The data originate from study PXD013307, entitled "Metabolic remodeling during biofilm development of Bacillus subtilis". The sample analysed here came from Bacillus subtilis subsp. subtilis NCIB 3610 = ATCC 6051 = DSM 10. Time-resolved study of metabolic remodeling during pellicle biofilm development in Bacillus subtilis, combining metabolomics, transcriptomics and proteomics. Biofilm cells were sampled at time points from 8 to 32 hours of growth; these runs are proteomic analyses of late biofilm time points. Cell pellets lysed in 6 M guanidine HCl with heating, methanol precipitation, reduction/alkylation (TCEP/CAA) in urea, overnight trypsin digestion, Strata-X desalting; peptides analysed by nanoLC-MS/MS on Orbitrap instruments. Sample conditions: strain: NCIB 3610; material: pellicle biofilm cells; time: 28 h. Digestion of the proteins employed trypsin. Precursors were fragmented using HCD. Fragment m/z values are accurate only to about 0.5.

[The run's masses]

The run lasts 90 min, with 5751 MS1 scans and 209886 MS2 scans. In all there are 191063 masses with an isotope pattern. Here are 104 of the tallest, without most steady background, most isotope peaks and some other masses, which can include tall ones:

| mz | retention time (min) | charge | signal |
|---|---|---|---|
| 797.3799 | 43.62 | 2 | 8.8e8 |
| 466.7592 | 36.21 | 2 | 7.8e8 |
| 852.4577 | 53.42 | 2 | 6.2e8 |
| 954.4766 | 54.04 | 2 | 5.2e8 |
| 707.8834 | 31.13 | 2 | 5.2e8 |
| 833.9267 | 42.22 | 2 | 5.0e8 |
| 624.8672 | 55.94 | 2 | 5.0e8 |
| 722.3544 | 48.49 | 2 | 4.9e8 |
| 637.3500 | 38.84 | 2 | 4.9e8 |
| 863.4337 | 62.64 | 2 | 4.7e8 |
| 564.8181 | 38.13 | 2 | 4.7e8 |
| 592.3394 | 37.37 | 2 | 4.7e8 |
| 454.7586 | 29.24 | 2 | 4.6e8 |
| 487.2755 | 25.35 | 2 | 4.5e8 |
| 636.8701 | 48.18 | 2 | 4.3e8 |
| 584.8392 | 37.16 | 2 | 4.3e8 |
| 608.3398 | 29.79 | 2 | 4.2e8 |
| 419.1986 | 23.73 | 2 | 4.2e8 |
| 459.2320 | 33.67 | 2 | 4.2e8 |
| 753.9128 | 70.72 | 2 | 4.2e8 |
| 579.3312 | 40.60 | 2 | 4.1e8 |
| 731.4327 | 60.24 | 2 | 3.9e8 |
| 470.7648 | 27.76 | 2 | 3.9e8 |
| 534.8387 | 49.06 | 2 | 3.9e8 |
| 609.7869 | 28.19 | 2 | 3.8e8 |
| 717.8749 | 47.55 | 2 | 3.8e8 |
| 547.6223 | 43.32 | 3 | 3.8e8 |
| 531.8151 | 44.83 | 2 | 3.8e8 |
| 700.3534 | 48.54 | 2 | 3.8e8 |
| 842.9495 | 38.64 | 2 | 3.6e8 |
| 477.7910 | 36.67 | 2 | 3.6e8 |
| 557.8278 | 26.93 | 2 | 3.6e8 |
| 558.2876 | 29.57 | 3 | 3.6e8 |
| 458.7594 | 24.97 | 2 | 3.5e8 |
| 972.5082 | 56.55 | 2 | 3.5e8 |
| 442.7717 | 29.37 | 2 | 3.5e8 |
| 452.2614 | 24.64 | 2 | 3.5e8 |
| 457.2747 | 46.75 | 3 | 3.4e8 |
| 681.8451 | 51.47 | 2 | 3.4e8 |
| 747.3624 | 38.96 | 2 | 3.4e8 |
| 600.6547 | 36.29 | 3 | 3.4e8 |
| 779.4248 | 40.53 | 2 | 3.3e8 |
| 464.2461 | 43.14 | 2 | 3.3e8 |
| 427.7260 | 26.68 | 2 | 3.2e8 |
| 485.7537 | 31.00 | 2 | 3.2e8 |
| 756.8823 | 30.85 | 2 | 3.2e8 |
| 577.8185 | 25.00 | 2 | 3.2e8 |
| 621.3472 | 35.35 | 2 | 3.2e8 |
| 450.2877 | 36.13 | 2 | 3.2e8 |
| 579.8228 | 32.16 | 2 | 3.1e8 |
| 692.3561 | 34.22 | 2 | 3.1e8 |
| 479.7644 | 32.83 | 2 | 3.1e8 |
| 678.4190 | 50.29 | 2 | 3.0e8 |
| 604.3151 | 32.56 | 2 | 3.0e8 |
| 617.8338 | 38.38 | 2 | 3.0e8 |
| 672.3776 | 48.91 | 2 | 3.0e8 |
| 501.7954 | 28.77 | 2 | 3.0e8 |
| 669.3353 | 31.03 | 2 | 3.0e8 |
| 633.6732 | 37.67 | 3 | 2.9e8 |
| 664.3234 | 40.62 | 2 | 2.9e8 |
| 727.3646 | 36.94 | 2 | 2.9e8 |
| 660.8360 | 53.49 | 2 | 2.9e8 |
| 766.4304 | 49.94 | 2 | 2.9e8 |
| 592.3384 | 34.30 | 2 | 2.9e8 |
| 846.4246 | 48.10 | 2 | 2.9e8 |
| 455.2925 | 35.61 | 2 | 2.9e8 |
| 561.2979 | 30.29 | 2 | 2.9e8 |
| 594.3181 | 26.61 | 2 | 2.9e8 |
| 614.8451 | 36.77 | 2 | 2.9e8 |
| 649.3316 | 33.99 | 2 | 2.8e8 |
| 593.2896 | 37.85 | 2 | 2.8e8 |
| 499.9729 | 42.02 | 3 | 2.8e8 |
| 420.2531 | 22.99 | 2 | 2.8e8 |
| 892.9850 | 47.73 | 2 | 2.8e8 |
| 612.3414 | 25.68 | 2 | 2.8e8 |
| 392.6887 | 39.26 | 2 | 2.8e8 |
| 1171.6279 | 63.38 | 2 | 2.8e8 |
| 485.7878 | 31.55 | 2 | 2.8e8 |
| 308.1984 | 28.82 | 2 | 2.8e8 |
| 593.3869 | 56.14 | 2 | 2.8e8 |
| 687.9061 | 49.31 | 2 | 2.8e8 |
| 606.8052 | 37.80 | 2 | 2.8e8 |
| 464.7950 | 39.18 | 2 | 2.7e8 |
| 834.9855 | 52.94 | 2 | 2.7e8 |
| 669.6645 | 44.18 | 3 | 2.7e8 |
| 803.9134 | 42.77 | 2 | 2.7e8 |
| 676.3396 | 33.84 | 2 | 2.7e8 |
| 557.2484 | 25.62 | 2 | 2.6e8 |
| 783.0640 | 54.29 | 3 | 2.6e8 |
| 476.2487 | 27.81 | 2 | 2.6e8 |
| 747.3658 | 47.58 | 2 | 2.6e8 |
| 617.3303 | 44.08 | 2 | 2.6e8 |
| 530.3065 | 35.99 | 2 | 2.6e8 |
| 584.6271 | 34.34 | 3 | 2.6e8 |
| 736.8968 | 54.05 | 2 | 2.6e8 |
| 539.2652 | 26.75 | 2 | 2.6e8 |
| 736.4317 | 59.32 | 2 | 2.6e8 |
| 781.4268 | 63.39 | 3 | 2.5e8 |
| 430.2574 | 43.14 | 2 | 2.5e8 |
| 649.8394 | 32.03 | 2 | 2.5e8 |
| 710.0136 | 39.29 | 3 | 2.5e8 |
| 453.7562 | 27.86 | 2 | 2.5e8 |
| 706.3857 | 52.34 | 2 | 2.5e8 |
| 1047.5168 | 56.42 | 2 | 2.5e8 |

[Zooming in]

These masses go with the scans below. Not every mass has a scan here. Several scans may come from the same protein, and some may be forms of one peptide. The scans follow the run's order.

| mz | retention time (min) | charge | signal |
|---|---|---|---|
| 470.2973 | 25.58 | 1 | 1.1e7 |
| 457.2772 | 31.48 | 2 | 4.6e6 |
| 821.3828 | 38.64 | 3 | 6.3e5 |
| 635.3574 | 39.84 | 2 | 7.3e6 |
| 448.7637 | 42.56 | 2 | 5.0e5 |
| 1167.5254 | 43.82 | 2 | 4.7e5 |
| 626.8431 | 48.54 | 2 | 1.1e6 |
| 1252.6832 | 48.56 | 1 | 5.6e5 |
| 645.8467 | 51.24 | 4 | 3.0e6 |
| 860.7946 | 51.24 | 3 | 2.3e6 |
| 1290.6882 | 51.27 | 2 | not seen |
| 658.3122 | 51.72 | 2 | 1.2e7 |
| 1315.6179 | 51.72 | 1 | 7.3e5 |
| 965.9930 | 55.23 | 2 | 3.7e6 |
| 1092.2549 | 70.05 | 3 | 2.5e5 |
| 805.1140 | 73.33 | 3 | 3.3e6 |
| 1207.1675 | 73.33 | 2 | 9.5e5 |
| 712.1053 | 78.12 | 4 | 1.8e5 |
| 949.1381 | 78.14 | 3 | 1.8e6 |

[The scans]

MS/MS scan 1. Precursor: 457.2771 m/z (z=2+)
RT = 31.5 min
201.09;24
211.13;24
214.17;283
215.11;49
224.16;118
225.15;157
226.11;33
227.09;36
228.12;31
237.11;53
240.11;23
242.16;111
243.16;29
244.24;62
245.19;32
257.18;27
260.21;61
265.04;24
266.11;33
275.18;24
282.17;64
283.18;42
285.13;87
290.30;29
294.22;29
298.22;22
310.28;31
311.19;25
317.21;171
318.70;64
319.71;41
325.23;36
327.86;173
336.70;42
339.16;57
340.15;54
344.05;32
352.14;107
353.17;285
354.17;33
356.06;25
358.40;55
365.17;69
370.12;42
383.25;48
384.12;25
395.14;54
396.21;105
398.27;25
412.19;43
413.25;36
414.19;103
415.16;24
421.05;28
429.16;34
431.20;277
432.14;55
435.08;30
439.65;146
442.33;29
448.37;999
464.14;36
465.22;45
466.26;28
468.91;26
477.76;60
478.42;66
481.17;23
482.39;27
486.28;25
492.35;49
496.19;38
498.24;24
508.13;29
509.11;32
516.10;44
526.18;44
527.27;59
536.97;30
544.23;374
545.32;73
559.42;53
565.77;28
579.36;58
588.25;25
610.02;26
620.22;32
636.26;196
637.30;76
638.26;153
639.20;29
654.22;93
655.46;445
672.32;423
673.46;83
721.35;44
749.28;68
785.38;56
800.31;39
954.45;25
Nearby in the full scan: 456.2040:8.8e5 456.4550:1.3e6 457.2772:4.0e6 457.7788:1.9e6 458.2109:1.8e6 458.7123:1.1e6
Call: QIQLNGLK - moderate, 70%; QLQLNGLK - very weak, 30%
The sequence fits with Ile and with Leu.
Identified fragments for the leading candidate: 448.37 = prec-H2O(2+), 672.32 = y6, 544.23 = y5, 353.17 = b3-NH3, 214.17 = a2, 431.20 = y4, 636.26 = b6-H2O, 317.21 = y3, 225.15 = b2-NH3, 224.16 = b2-H2O, 242.16 = b2 or y2-H2O, 352.14 = b3-H2O, 414.19 = y4-NH3, 654.22 = b6, 673.46 = y6 iso1, 545.32 = y5 iso1, 260.21 = y2, 579.36 = b5-H2O, 785.38 = y7, 432.14 = y4 iso1, 465.22 = b4-H2O, 370.12 = b3, 354.17 = b3-NH3 iso1, 415.16 = y4-NH3 iso1

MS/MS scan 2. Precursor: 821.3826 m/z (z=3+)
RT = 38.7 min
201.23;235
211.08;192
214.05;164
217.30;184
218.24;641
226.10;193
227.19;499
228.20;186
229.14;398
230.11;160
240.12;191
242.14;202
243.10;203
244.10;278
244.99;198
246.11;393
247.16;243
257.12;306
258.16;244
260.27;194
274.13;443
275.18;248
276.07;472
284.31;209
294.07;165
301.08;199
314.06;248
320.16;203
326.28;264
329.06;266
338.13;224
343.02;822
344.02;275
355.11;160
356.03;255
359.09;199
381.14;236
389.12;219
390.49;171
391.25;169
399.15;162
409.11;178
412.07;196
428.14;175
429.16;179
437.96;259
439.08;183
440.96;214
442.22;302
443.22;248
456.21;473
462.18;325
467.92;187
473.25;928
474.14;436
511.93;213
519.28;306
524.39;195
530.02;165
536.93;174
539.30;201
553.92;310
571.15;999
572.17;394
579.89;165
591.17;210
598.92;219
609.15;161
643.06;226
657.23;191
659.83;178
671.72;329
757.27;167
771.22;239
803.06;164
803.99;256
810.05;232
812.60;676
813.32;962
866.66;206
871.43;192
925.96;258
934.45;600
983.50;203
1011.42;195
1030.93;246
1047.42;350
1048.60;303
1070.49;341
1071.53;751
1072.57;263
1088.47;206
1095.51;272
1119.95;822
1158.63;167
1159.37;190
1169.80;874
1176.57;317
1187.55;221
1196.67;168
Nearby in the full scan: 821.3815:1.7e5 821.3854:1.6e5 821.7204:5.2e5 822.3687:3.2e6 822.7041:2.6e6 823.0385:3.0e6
Call: LC[Carbamidomethyl]SSYAQNESFQLGNEDMLKK - strong, 90%
Identified fragments: 571.15 = b10(2+), 934.45 = y8, 274.13 = b2, 246.11 = a2, 1047.42 = y9, 257.12 = y2-H2O, 519.28 = y4, 467.92 = y8(2+)

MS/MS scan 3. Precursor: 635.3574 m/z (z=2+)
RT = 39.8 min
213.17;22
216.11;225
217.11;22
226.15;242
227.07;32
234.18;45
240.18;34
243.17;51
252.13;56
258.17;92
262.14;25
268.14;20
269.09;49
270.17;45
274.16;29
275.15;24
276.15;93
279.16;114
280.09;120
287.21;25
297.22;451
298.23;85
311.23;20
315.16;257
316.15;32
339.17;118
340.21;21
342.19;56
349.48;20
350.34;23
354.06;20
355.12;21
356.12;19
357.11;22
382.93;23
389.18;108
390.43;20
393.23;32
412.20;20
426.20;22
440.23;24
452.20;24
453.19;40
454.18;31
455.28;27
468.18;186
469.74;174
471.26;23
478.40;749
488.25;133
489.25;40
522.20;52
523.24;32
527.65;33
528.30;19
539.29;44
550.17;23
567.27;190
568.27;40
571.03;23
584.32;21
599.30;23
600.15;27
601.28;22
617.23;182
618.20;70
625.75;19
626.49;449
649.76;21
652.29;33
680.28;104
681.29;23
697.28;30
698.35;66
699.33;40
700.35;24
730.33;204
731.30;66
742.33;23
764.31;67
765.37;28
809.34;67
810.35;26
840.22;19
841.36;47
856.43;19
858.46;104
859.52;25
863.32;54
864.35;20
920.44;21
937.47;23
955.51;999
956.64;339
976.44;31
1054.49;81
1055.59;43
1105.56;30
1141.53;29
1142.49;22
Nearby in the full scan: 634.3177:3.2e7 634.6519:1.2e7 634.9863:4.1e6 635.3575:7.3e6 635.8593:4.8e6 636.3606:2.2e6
Call: QSVPQLEVLEK - very strong, 99%
Identified fragments: 955.51 = y8, 478.40 = y8(2+), 297.22 = b3-H2O, 626.49 = prec-H2O(2+), 956.64 = y8 iso1, 315.16 = b3, 216.11 = b2, 730.33 = y6, 617.23 = y5, 488.25 = y4, 389.18 = y3, 858.46 = y7, 276.15 = y2, 258.17 = y2-H2O, 1054.49 = y9, 618.20 = y5 iso1, 764.31 = b7-H2O, 731.30 = y6 iso1, 863.32 = b8-H2O, 522.20 = b5-H2O, 1055.59 = y9 iso1, 489.25 = y4 iso1, 976.44 = b9-H2O, 1105.56 = b10-H2O, 1141.53 = y10, 287.21 = a3, 859.52 = y7 iso1, 599.30 = y5-H2O, 937.47 = y8-H2O, 471.26 = y4-NH3, 1142.49 = y10 iso1, 412.20 = b4

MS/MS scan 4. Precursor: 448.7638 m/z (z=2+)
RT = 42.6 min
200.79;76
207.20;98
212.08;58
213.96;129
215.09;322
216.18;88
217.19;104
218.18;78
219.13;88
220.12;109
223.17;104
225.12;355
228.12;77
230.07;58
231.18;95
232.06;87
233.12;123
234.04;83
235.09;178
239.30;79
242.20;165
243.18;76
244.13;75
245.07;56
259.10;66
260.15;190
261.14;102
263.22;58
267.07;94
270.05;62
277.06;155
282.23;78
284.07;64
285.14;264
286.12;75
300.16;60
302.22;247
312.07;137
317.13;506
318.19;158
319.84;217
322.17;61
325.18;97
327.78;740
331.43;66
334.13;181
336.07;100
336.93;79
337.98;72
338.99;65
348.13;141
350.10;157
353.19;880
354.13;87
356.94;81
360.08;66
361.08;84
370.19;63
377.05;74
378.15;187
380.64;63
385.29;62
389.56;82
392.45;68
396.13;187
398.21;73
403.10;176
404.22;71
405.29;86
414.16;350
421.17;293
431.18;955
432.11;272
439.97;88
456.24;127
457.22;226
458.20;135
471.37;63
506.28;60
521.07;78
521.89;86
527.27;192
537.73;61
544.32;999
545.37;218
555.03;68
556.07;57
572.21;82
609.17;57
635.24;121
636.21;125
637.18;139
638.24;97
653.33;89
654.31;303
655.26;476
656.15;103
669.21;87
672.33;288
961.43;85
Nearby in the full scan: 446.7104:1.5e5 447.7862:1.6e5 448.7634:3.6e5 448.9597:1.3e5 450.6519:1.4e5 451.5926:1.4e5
Call: [Gln->pyro-Glu]-QIQLNGLK - moderate, 70%; [Gln->pyro-Glu]-QLQLNGLK - very weak, 30%
The sequence fits with Ile and with Leu.
Identified fragments for the leading candidate: 544.32 = y5, 431.18 = y4, 353.19 = b3, 317.13 = y3, 225.12 = b2, 414.16 = y4-NH3, 672.33 = y6, 432.11 = y4 iso1, 545.37 = y5 iso1, 527.27 = y5-NH3, 260.15 = y2, 336.07 = b3-NH3, 325.18 = a3, 439.97 = prec-H2O(2+), 354.13 = b3 iso1, 300.16 = y3-NH3

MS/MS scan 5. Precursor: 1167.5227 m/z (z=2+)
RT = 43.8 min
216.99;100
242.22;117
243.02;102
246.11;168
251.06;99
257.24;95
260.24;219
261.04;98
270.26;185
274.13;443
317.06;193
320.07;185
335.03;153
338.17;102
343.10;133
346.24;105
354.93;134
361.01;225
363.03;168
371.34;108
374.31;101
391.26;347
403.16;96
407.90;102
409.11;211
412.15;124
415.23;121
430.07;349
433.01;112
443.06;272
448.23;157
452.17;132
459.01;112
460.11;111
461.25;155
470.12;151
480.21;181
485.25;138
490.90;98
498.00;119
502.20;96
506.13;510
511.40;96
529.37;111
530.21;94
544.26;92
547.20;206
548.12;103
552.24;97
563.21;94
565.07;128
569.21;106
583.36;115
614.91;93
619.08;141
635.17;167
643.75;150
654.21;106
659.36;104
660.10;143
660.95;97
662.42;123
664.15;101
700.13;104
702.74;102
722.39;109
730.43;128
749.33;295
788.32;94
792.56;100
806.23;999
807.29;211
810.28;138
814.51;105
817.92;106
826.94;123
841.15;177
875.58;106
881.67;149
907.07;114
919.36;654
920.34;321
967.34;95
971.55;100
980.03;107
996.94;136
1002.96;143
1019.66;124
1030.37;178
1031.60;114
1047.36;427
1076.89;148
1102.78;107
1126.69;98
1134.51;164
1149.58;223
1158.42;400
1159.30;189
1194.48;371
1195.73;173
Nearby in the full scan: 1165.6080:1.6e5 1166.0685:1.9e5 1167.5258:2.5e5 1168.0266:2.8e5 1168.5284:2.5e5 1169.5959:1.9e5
Relative to scan 2, the neutral mass is about 128.10 Da lighter. The peaks in common include scan 2's b2. Moved by the same mass: scan 2's y4 to 391.26 (y3 here), y8 to 806.23 (y7 here), y9 to 919.36 (y8 here).
Call: LC[Carbamidomethyl]SSYAQNESFQLGNEDMLK - very strong, 99%
Identified fragments: 806.23 = y7, 919.36 = y8, 506.13 = y4, 274.13 = b2, 1047.36 = y9, 1158.42 = prec-H2O(2+), 1194.48 = y10, 430.07 = b4-H2O, 391.26 = y3, 920.34 = y8 iso1, 749.33 = y6, 361.01 = b3, 260.24 = y2, 807.29 = y7 iso1, 246.11 = a2, 635.17 = y5, 448.23 = b4, 810.28 = b7, 343.10 = b3-H2O, 826.94 = y14(2+), 654.21 = a6, 664.15 = b6-H2O

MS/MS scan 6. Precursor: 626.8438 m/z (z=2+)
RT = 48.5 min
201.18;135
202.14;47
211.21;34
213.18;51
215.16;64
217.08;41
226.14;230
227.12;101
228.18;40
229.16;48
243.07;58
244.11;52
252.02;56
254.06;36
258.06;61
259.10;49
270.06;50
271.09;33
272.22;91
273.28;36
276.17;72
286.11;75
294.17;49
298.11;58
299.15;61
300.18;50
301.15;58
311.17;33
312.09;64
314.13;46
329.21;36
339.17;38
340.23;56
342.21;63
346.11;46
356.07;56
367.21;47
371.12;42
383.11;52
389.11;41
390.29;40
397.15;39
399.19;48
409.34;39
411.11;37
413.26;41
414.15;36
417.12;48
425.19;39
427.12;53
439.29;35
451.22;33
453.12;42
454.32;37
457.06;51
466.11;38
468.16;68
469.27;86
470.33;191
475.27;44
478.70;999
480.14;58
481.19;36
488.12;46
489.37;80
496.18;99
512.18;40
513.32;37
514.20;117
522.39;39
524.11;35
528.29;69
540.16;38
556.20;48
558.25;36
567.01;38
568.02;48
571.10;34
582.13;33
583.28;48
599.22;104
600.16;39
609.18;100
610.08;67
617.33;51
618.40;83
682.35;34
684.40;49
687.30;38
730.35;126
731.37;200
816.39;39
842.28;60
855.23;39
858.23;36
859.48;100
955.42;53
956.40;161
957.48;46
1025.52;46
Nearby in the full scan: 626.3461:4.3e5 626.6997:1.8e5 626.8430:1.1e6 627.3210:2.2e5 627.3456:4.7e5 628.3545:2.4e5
Against scan 3, the neutral mass is about 17.03 Da lighter. Recurring here: scan 3's y2, y3, y5, y6 and y8(2+). Shifted by that mass: scan 3's b3 to 298.11.
Call: [Gln->pyro-Glu]-QSVPQLEVLEK - very strong, 99%
Identified fragments: 478.70 = y8(2+), 470.33 = y4-H2O, 730.35 = y6, 599.22 = y5-H2O, 469.27 = y8-H2O(2+), 276.17 = y2, 298.11 = b3, 617.33 = y5, 270.06 = a3, 367.21 = a4, 389.11 = y3, 600.16 = y5-H2O iso1

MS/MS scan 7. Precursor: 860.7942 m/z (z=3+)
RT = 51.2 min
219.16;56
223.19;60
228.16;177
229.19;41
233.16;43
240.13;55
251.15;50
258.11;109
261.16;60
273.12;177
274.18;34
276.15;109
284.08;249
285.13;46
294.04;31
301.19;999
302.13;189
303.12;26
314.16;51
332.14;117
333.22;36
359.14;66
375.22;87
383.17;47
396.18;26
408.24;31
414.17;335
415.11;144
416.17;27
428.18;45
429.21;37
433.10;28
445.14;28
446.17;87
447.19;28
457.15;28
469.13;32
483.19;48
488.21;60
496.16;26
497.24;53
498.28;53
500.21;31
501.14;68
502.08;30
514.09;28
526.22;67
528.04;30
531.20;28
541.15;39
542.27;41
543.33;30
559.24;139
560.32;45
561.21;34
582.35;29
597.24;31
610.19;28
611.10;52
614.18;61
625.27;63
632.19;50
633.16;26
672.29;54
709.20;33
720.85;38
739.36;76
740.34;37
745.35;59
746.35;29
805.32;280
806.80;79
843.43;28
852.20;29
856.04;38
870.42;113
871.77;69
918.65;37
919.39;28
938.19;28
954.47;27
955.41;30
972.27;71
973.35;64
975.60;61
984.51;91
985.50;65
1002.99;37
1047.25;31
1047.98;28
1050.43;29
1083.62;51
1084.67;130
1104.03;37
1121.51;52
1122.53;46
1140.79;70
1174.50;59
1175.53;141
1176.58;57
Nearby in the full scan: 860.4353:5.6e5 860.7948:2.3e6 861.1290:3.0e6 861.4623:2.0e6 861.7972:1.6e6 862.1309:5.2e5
Call: YHISMINIPAYGHVNPTLALVEK - very strong, 99%
Identified fragments: 301.19 = b2, 414.17 = b3, 805.32 = y15(2+), 284.08 = b2-NH3, 273.12 = a2, 559.24 = y5, 870.42 = y8, 276.15 = y2, 258.11 = y2-H2O, 984.51 = y9, 375.22 = y3, 501.14 = b4, 985.50 = y9 iso1, 488.21 = y4, 745.35 = b6, 1083.62 = y10, 632.19 = b5, 560.32 = y5 iso1, 502.08 = b4 iso1, 746.35 = b6 iso1, 633.16 = b5 iso1

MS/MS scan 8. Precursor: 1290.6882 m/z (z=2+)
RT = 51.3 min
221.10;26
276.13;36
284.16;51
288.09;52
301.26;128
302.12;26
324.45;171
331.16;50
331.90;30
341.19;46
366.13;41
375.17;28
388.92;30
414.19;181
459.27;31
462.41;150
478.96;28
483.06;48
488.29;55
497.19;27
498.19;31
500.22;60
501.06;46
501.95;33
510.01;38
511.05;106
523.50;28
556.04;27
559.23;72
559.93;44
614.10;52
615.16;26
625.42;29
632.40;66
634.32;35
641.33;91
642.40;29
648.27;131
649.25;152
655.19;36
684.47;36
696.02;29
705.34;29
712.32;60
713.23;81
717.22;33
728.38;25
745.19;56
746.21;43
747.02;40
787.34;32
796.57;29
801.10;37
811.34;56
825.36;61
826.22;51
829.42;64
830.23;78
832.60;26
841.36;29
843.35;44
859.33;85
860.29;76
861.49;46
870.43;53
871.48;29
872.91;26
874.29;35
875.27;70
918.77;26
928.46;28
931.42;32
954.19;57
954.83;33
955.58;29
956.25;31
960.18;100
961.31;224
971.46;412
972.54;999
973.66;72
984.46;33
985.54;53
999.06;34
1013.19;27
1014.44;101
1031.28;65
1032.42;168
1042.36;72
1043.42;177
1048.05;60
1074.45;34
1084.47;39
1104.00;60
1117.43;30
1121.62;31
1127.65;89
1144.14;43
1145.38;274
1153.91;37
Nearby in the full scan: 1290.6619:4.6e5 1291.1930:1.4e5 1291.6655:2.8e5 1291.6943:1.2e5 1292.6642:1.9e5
Same neutral mass as scan 7, in a different charge state and at about the same time. Recurring here: scan 7's b3, b5, y2, y3, y4, y5, y8 and y9.
Call: YHISMINIPAYGHVNPTLALVEK - very strong, 98%
Identified fragments: 972.54 = b8, 414.19 = b3, 301.26 = b2, 859.33 = b7, 559.23 = y5, 973.66 = b8 iso1, 632.40 = b5, 488.29 = y4, 870.43 = y8, 276.13 = y2, 984.46 = y9, 841.36 = b7-H2O, 871.48 = y8 iso1, 375.17 = y3

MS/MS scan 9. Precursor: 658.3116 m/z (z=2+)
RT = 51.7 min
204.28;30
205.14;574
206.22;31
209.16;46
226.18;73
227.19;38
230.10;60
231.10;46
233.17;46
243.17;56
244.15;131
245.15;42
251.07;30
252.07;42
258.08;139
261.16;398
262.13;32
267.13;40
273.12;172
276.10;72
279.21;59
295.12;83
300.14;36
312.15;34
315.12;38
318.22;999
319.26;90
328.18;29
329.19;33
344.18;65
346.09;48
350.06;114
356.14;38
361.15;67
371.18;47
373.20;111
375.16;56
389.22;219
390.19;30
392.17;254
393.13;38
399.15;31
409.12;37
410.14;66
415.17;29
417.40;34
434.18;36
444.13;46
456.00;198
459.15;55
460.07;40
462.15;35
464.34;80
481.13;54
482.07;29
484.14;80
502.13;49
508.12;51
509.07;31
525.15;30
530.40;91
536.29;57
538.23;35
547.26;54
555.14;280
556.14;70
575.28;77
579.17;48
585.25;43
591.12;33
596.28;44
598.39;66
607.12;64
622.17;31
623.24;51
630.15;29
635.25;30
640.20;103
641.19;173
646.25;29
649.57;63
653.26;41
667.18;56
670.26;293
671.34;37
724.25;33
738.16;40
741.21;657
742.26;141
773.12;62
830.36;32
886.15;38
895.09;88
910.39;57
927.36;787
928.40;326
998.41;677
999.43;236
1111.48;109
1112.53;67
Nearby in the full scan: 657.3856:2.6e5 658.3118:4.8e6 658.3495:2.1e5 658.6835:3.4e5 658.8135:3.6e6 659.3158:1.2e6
Call: GFLAWADYMNK - very strong, 99%
Identified fragments: 318.22 = b3, 927.36 = y7, 998.41 = y8, 741.21 = y6, 205.14 = b2, 261.16 = y2, 928.40 = y7 iso1, 670.26 = y5, 555.14 = y4, 392.17 = y3, 999.43 = y8 iso1, 389.22 = b4, 742.26 = y6 iso1, 244.15 = y2-NH3, 1111.48 = y9, 464.34 = y7(2+), 575.28 = b5, 556.14 = y4 iso1, 1112.53 = y9 iso1, 910.39 = y7-NH3, 375.16 = y3-NH3, 243.17 = y2-H2O, 653.26 = y5-NH3, 393.13 = y3 iso1, 671.34 = y5 iso1, 300.14 = b3-H2O, 538.23 = y4-NH3, 724.25 = y6-NH3, 390.19 = b4 iso1, 646.25 = b6

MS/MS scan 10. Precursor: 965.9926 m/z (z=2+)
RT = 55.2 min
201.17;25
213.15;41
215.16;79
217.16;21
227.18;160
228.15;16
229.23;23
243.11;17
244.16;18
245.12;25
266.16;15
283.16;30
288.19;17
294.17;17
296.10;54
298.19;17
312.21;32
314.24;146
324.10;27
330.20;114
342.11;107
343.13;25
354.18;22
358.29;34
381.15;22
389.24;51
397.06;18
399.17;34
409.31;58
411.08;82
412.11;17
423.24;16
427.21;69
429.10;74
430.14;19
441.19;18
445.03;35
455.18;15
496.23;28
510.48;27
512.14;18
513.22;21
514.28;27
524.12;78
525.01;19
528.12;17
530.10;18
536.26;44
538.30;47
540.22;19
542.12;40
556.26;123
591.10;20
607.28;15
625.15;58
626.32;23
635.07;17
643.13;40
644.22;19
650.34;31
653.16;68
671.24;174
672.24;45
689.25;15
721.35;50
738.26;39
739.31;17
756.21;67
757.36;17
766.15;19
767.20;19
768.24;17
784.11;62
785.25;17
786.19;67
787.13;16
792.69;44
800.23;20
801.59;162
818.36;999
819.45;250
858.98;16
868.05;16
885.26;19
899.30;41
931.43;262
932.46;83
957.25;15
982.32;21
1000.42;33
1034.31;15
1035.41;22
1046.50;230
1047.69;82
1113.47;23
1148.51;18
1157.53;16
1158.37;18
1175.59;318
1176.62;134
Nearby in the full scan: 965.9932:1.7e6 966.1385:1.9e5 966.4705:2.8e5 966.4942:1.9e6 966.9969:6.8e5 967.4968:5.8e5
Call: TIDPESLEDIPANFTIR - very strong, 99%
Identified fragments: 818.36 = y7, 1175.59 = y10, 931.43 = y8, 819.45 = y7 iso1, 1046.50 = y9, 801.59 = y14(2+), 1176.62 = y10 iso1, 556.26 = b5, 330.20 = b3, 932.46 = y8 iso1, 1047.69 = y9 iso1, 215.16 = b2, 427.21 = b4, 409.31 = b4-H2O, 389.24 = y3, 721.35 = y6, 538.30 = b5-H2O, 536.26 = y4, 643.13 = b6, 738.26 = b7-H2O, 399.17 = a4, 1000.42 = b9, 312.21 = b3-H2O, 650.34 = y5, 1113.47 = b10, 644.22 = b6 iso1, 739.31 = b7-H2O iso1

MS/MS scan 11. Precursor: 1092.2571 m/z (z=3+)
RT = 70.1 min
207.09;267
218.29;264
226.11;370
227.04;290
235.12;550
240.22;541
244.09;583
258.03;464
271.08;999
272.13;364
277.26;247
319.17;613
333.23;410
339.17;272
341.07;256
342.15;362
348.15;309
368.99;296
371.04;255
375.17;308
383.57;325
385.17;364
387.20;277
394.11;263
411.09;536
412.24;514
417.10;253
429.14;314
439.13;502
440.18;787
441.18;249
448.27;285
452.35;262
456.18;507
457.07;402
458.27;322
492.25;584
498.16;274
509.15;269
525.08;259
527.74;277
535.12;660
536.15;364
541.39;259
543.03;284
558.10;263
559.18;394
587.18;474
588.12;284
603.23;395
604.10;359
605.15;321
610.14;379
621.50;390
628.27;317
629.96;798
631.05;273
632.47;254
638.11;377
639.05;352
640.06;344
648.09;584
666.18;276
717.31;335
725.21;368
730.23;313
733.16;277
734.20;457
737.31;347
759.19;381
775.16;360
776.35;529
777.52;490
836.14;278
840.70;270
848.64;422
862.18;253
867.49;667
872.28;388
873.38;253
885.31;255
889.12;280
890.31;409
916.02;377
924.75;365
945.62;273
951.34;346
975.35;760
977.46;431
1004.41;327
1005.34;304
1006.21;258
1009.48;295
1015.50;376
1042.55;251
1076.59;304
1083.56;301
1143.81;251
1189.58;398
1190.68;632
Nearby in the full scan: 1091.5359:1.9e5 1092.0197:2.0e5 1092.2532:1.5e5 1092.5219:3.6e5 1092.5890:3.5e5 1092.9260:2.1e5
Call: AYLEQEKLPAVSFEQLAVPEALNIVFMPK - strong, 90%
Identified fragments: 975.35 = b8, 867.49 = b15(2+), 244.09 = y2, 235.12 = b2, 734.20 = y6 or b6, 226.11 = y2-H2O, 348.15 = b3, 375.17 = y3, 1009.48 = b18(2+), 207.09 = a2, 862.18 = b7

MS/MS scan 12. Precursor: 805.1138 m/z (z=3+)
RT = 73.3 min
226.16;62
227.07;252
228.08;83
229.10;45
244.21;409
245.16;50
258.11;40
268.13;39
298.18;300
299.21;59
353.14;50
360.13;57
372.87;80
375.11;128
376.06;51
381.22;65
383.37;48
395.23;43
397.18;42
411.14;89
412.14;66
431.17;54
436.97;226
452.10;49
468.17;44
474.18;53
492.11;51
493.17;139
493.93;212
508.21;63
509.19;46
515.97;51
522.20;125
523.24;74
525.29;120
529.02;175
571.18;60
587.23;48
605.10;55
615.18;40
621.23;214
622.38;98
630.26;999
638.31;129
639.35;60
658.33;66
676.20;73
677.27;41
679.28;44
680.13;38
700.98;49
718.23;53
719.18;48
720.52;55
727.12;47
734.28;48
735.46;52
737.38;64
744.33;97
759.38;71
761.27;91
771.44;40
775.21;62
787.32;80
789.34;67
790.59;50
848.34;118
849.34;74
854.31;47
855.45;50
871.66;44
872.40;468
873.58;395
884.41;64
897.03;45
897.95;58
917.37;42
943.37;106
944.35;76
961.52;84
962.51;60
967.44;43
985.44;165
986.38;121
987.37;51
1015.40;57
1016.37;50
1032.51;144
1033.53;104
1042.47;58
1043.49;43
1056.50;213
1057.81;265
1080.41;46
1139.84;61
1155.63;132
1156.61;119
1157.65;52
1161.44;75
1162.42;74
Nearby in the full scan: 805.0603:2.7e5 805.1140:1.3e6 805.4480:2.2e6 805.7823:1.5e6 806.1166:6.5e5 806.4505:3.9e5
Call: LPAVSFEQLAVPEALNIVFMPK - very strong, 99%
Identified fragments: 630.26 = y11(2+), 872.40 = b8, 244.21 = y2, 227.07 = y2-NH3, 621.23 = y5, 1056.50 = b10, 985.44 = b9, 1032.51 = y9, 493.17 = b9(2+), 1155.63 = b11, 375.11 = y3, 522.20 = y4, 986.38 = b9 iso1, 1156.61 = b11 iso1, 848.34 = y7, 1033.53 = y9 iso1, 622.38 = y5 iso1, 744.33 = b7, 961.52 = y8, 849.34 = y7 iso1, 381.22 = b4, 962.51 = y8 iso1, 734.28 = y6, 468.17 = b5, 679.28 = y12(2+), 967.44 = b9-H2O, 615.18 = b6, 771.44 = y14(2+)

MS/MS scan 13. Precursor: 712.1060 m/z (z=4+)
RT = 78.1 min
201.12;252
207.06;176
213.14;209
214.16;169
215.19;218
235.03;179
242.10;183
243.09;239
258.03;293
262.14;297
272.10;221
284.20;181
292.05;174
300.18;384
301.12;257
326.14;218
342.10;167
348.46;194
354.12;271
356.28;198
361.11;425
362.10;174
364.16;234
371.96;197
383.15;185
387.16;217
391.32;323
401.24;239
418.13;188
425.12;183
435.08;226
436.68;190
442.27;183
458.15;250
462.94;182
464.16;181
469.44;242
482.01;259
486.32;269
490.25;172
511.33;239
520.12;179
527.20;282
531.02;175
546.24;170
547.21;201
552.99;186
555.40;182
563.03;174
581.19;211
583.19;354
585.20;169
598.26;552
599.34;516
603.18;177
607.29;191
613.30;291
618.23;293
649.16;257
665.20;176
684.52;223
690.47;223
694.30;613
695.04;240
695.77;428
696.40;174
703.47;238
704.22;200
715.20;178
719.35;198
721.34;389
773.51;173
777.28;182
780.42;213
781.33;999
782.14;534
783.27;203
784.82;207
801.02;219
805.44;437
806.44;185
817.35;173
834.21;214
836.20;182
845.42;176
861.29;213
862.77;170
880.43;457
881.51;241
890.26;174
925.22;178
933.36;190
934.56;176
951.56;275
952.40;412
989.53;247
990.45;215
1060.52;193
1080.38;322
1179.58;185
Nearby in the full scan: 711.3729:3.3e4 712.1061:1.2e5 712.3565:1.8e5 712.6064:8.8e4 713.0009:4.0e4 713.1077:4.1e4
Call: FC[Carbamidomethyl]EAVNLFNVMLQEAGAAVYQETLK - very strong, 99%
Identified fragments: 781.33 = y6, 782.14 = y6 iso1, 880.43 = y7, 361.11 = y3, 721.34 = b6, 391.32 = y6(2+), 618.23 = y5, 951.56 = y8, 881.51 = y7 iso1, 834.21 = b7, 704.22 = y13(2+) or b6-NH3, 607.29 = b5, 817.35 = b7-NH3 or y15-H2O(2+), 490.25 = y4

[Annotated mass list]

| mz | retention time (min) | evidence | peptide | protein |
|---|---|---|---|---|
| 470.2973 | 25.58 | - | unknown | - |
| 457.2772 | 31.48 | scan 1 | QIQLNGLK (I or L uncertain) | ykuN |
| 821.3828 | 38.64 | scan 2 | LC[Carbamidomethyl]SSYAQNESFQLGNEDMLKK | yjiC |
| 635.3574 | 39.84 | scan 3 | QSVPQLEVLEK | yjiC |
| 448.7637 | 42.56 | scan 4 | [Gln->pyro-Glu]-QIQLNGLK (I or L uncertain) | ykuN |
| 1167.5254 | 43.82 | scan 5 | LC[Carbamidomethyl]SSYAQNESFQLGNEDMLK | yjiC |
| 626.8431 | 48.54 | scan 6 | [Gln->pyro-Glu]-QSVPQLEVLEK | yjiC |
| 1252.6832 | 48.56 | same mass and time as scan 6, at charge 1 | [Gln->pyro-Glu]-QSVPQLEVLEK | yjiC |
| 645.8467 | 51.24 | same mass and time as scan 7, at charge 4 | YHISMINIPAYGHVNPTLALVEK | yjiC |
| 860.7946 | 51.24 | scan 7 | YHISMINIPAYGHVNPTLALVEK | yjiC |
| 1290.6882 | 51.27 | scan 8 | YHISMINIPAYGHVNPTLALVEK | yjiC |
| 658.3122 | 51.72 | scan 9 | GFLAWADYMNK | ykuN |
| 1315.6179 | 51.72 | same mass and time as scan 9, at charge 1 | GFLAWADYMNK | ykuN |
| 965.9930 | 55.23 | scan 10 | TIDPESLEDIPANFTIR | yjiC |
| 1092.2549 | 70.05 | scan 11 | AYLEQEKLPAVSFEQLAVPEALNIVFMPK | yjiC |
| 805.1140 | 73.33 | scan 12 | LPAVSFEQLAVPEALNIVFMPK | yjiC |
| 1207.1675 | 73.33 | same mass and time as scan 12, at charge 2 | LPAVSFEQLAVPEALNIVFMPK | yjiC |
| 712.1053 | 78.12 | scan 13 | FC[Carbamidomethyl]EAVNLFNVMLQEAGAAVYQETLK | ykuN |
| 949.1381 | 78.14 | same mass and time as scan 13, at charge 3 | FC[Carbamidomethyl]EAVNLFNVMLQEAGAAVYQETLK | ykuN |

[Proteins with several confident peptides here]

- Scans 1, 4, 9 and 13: 3 peptides of Probable flavodoxin 1 (ykuN, O34737). These scans cover residues 77-84, 98-122 and 142-152 of its 158 residues.
- Scans 2, 3, 5, 6, 7, 8, 10, 11 and 12: 7 peptides of NDP-glycosyltransferase YjiC (yjiC, O34539). These scans cover residues 4-26, 126-146, 156-184 and 259-286 of its 392 residues.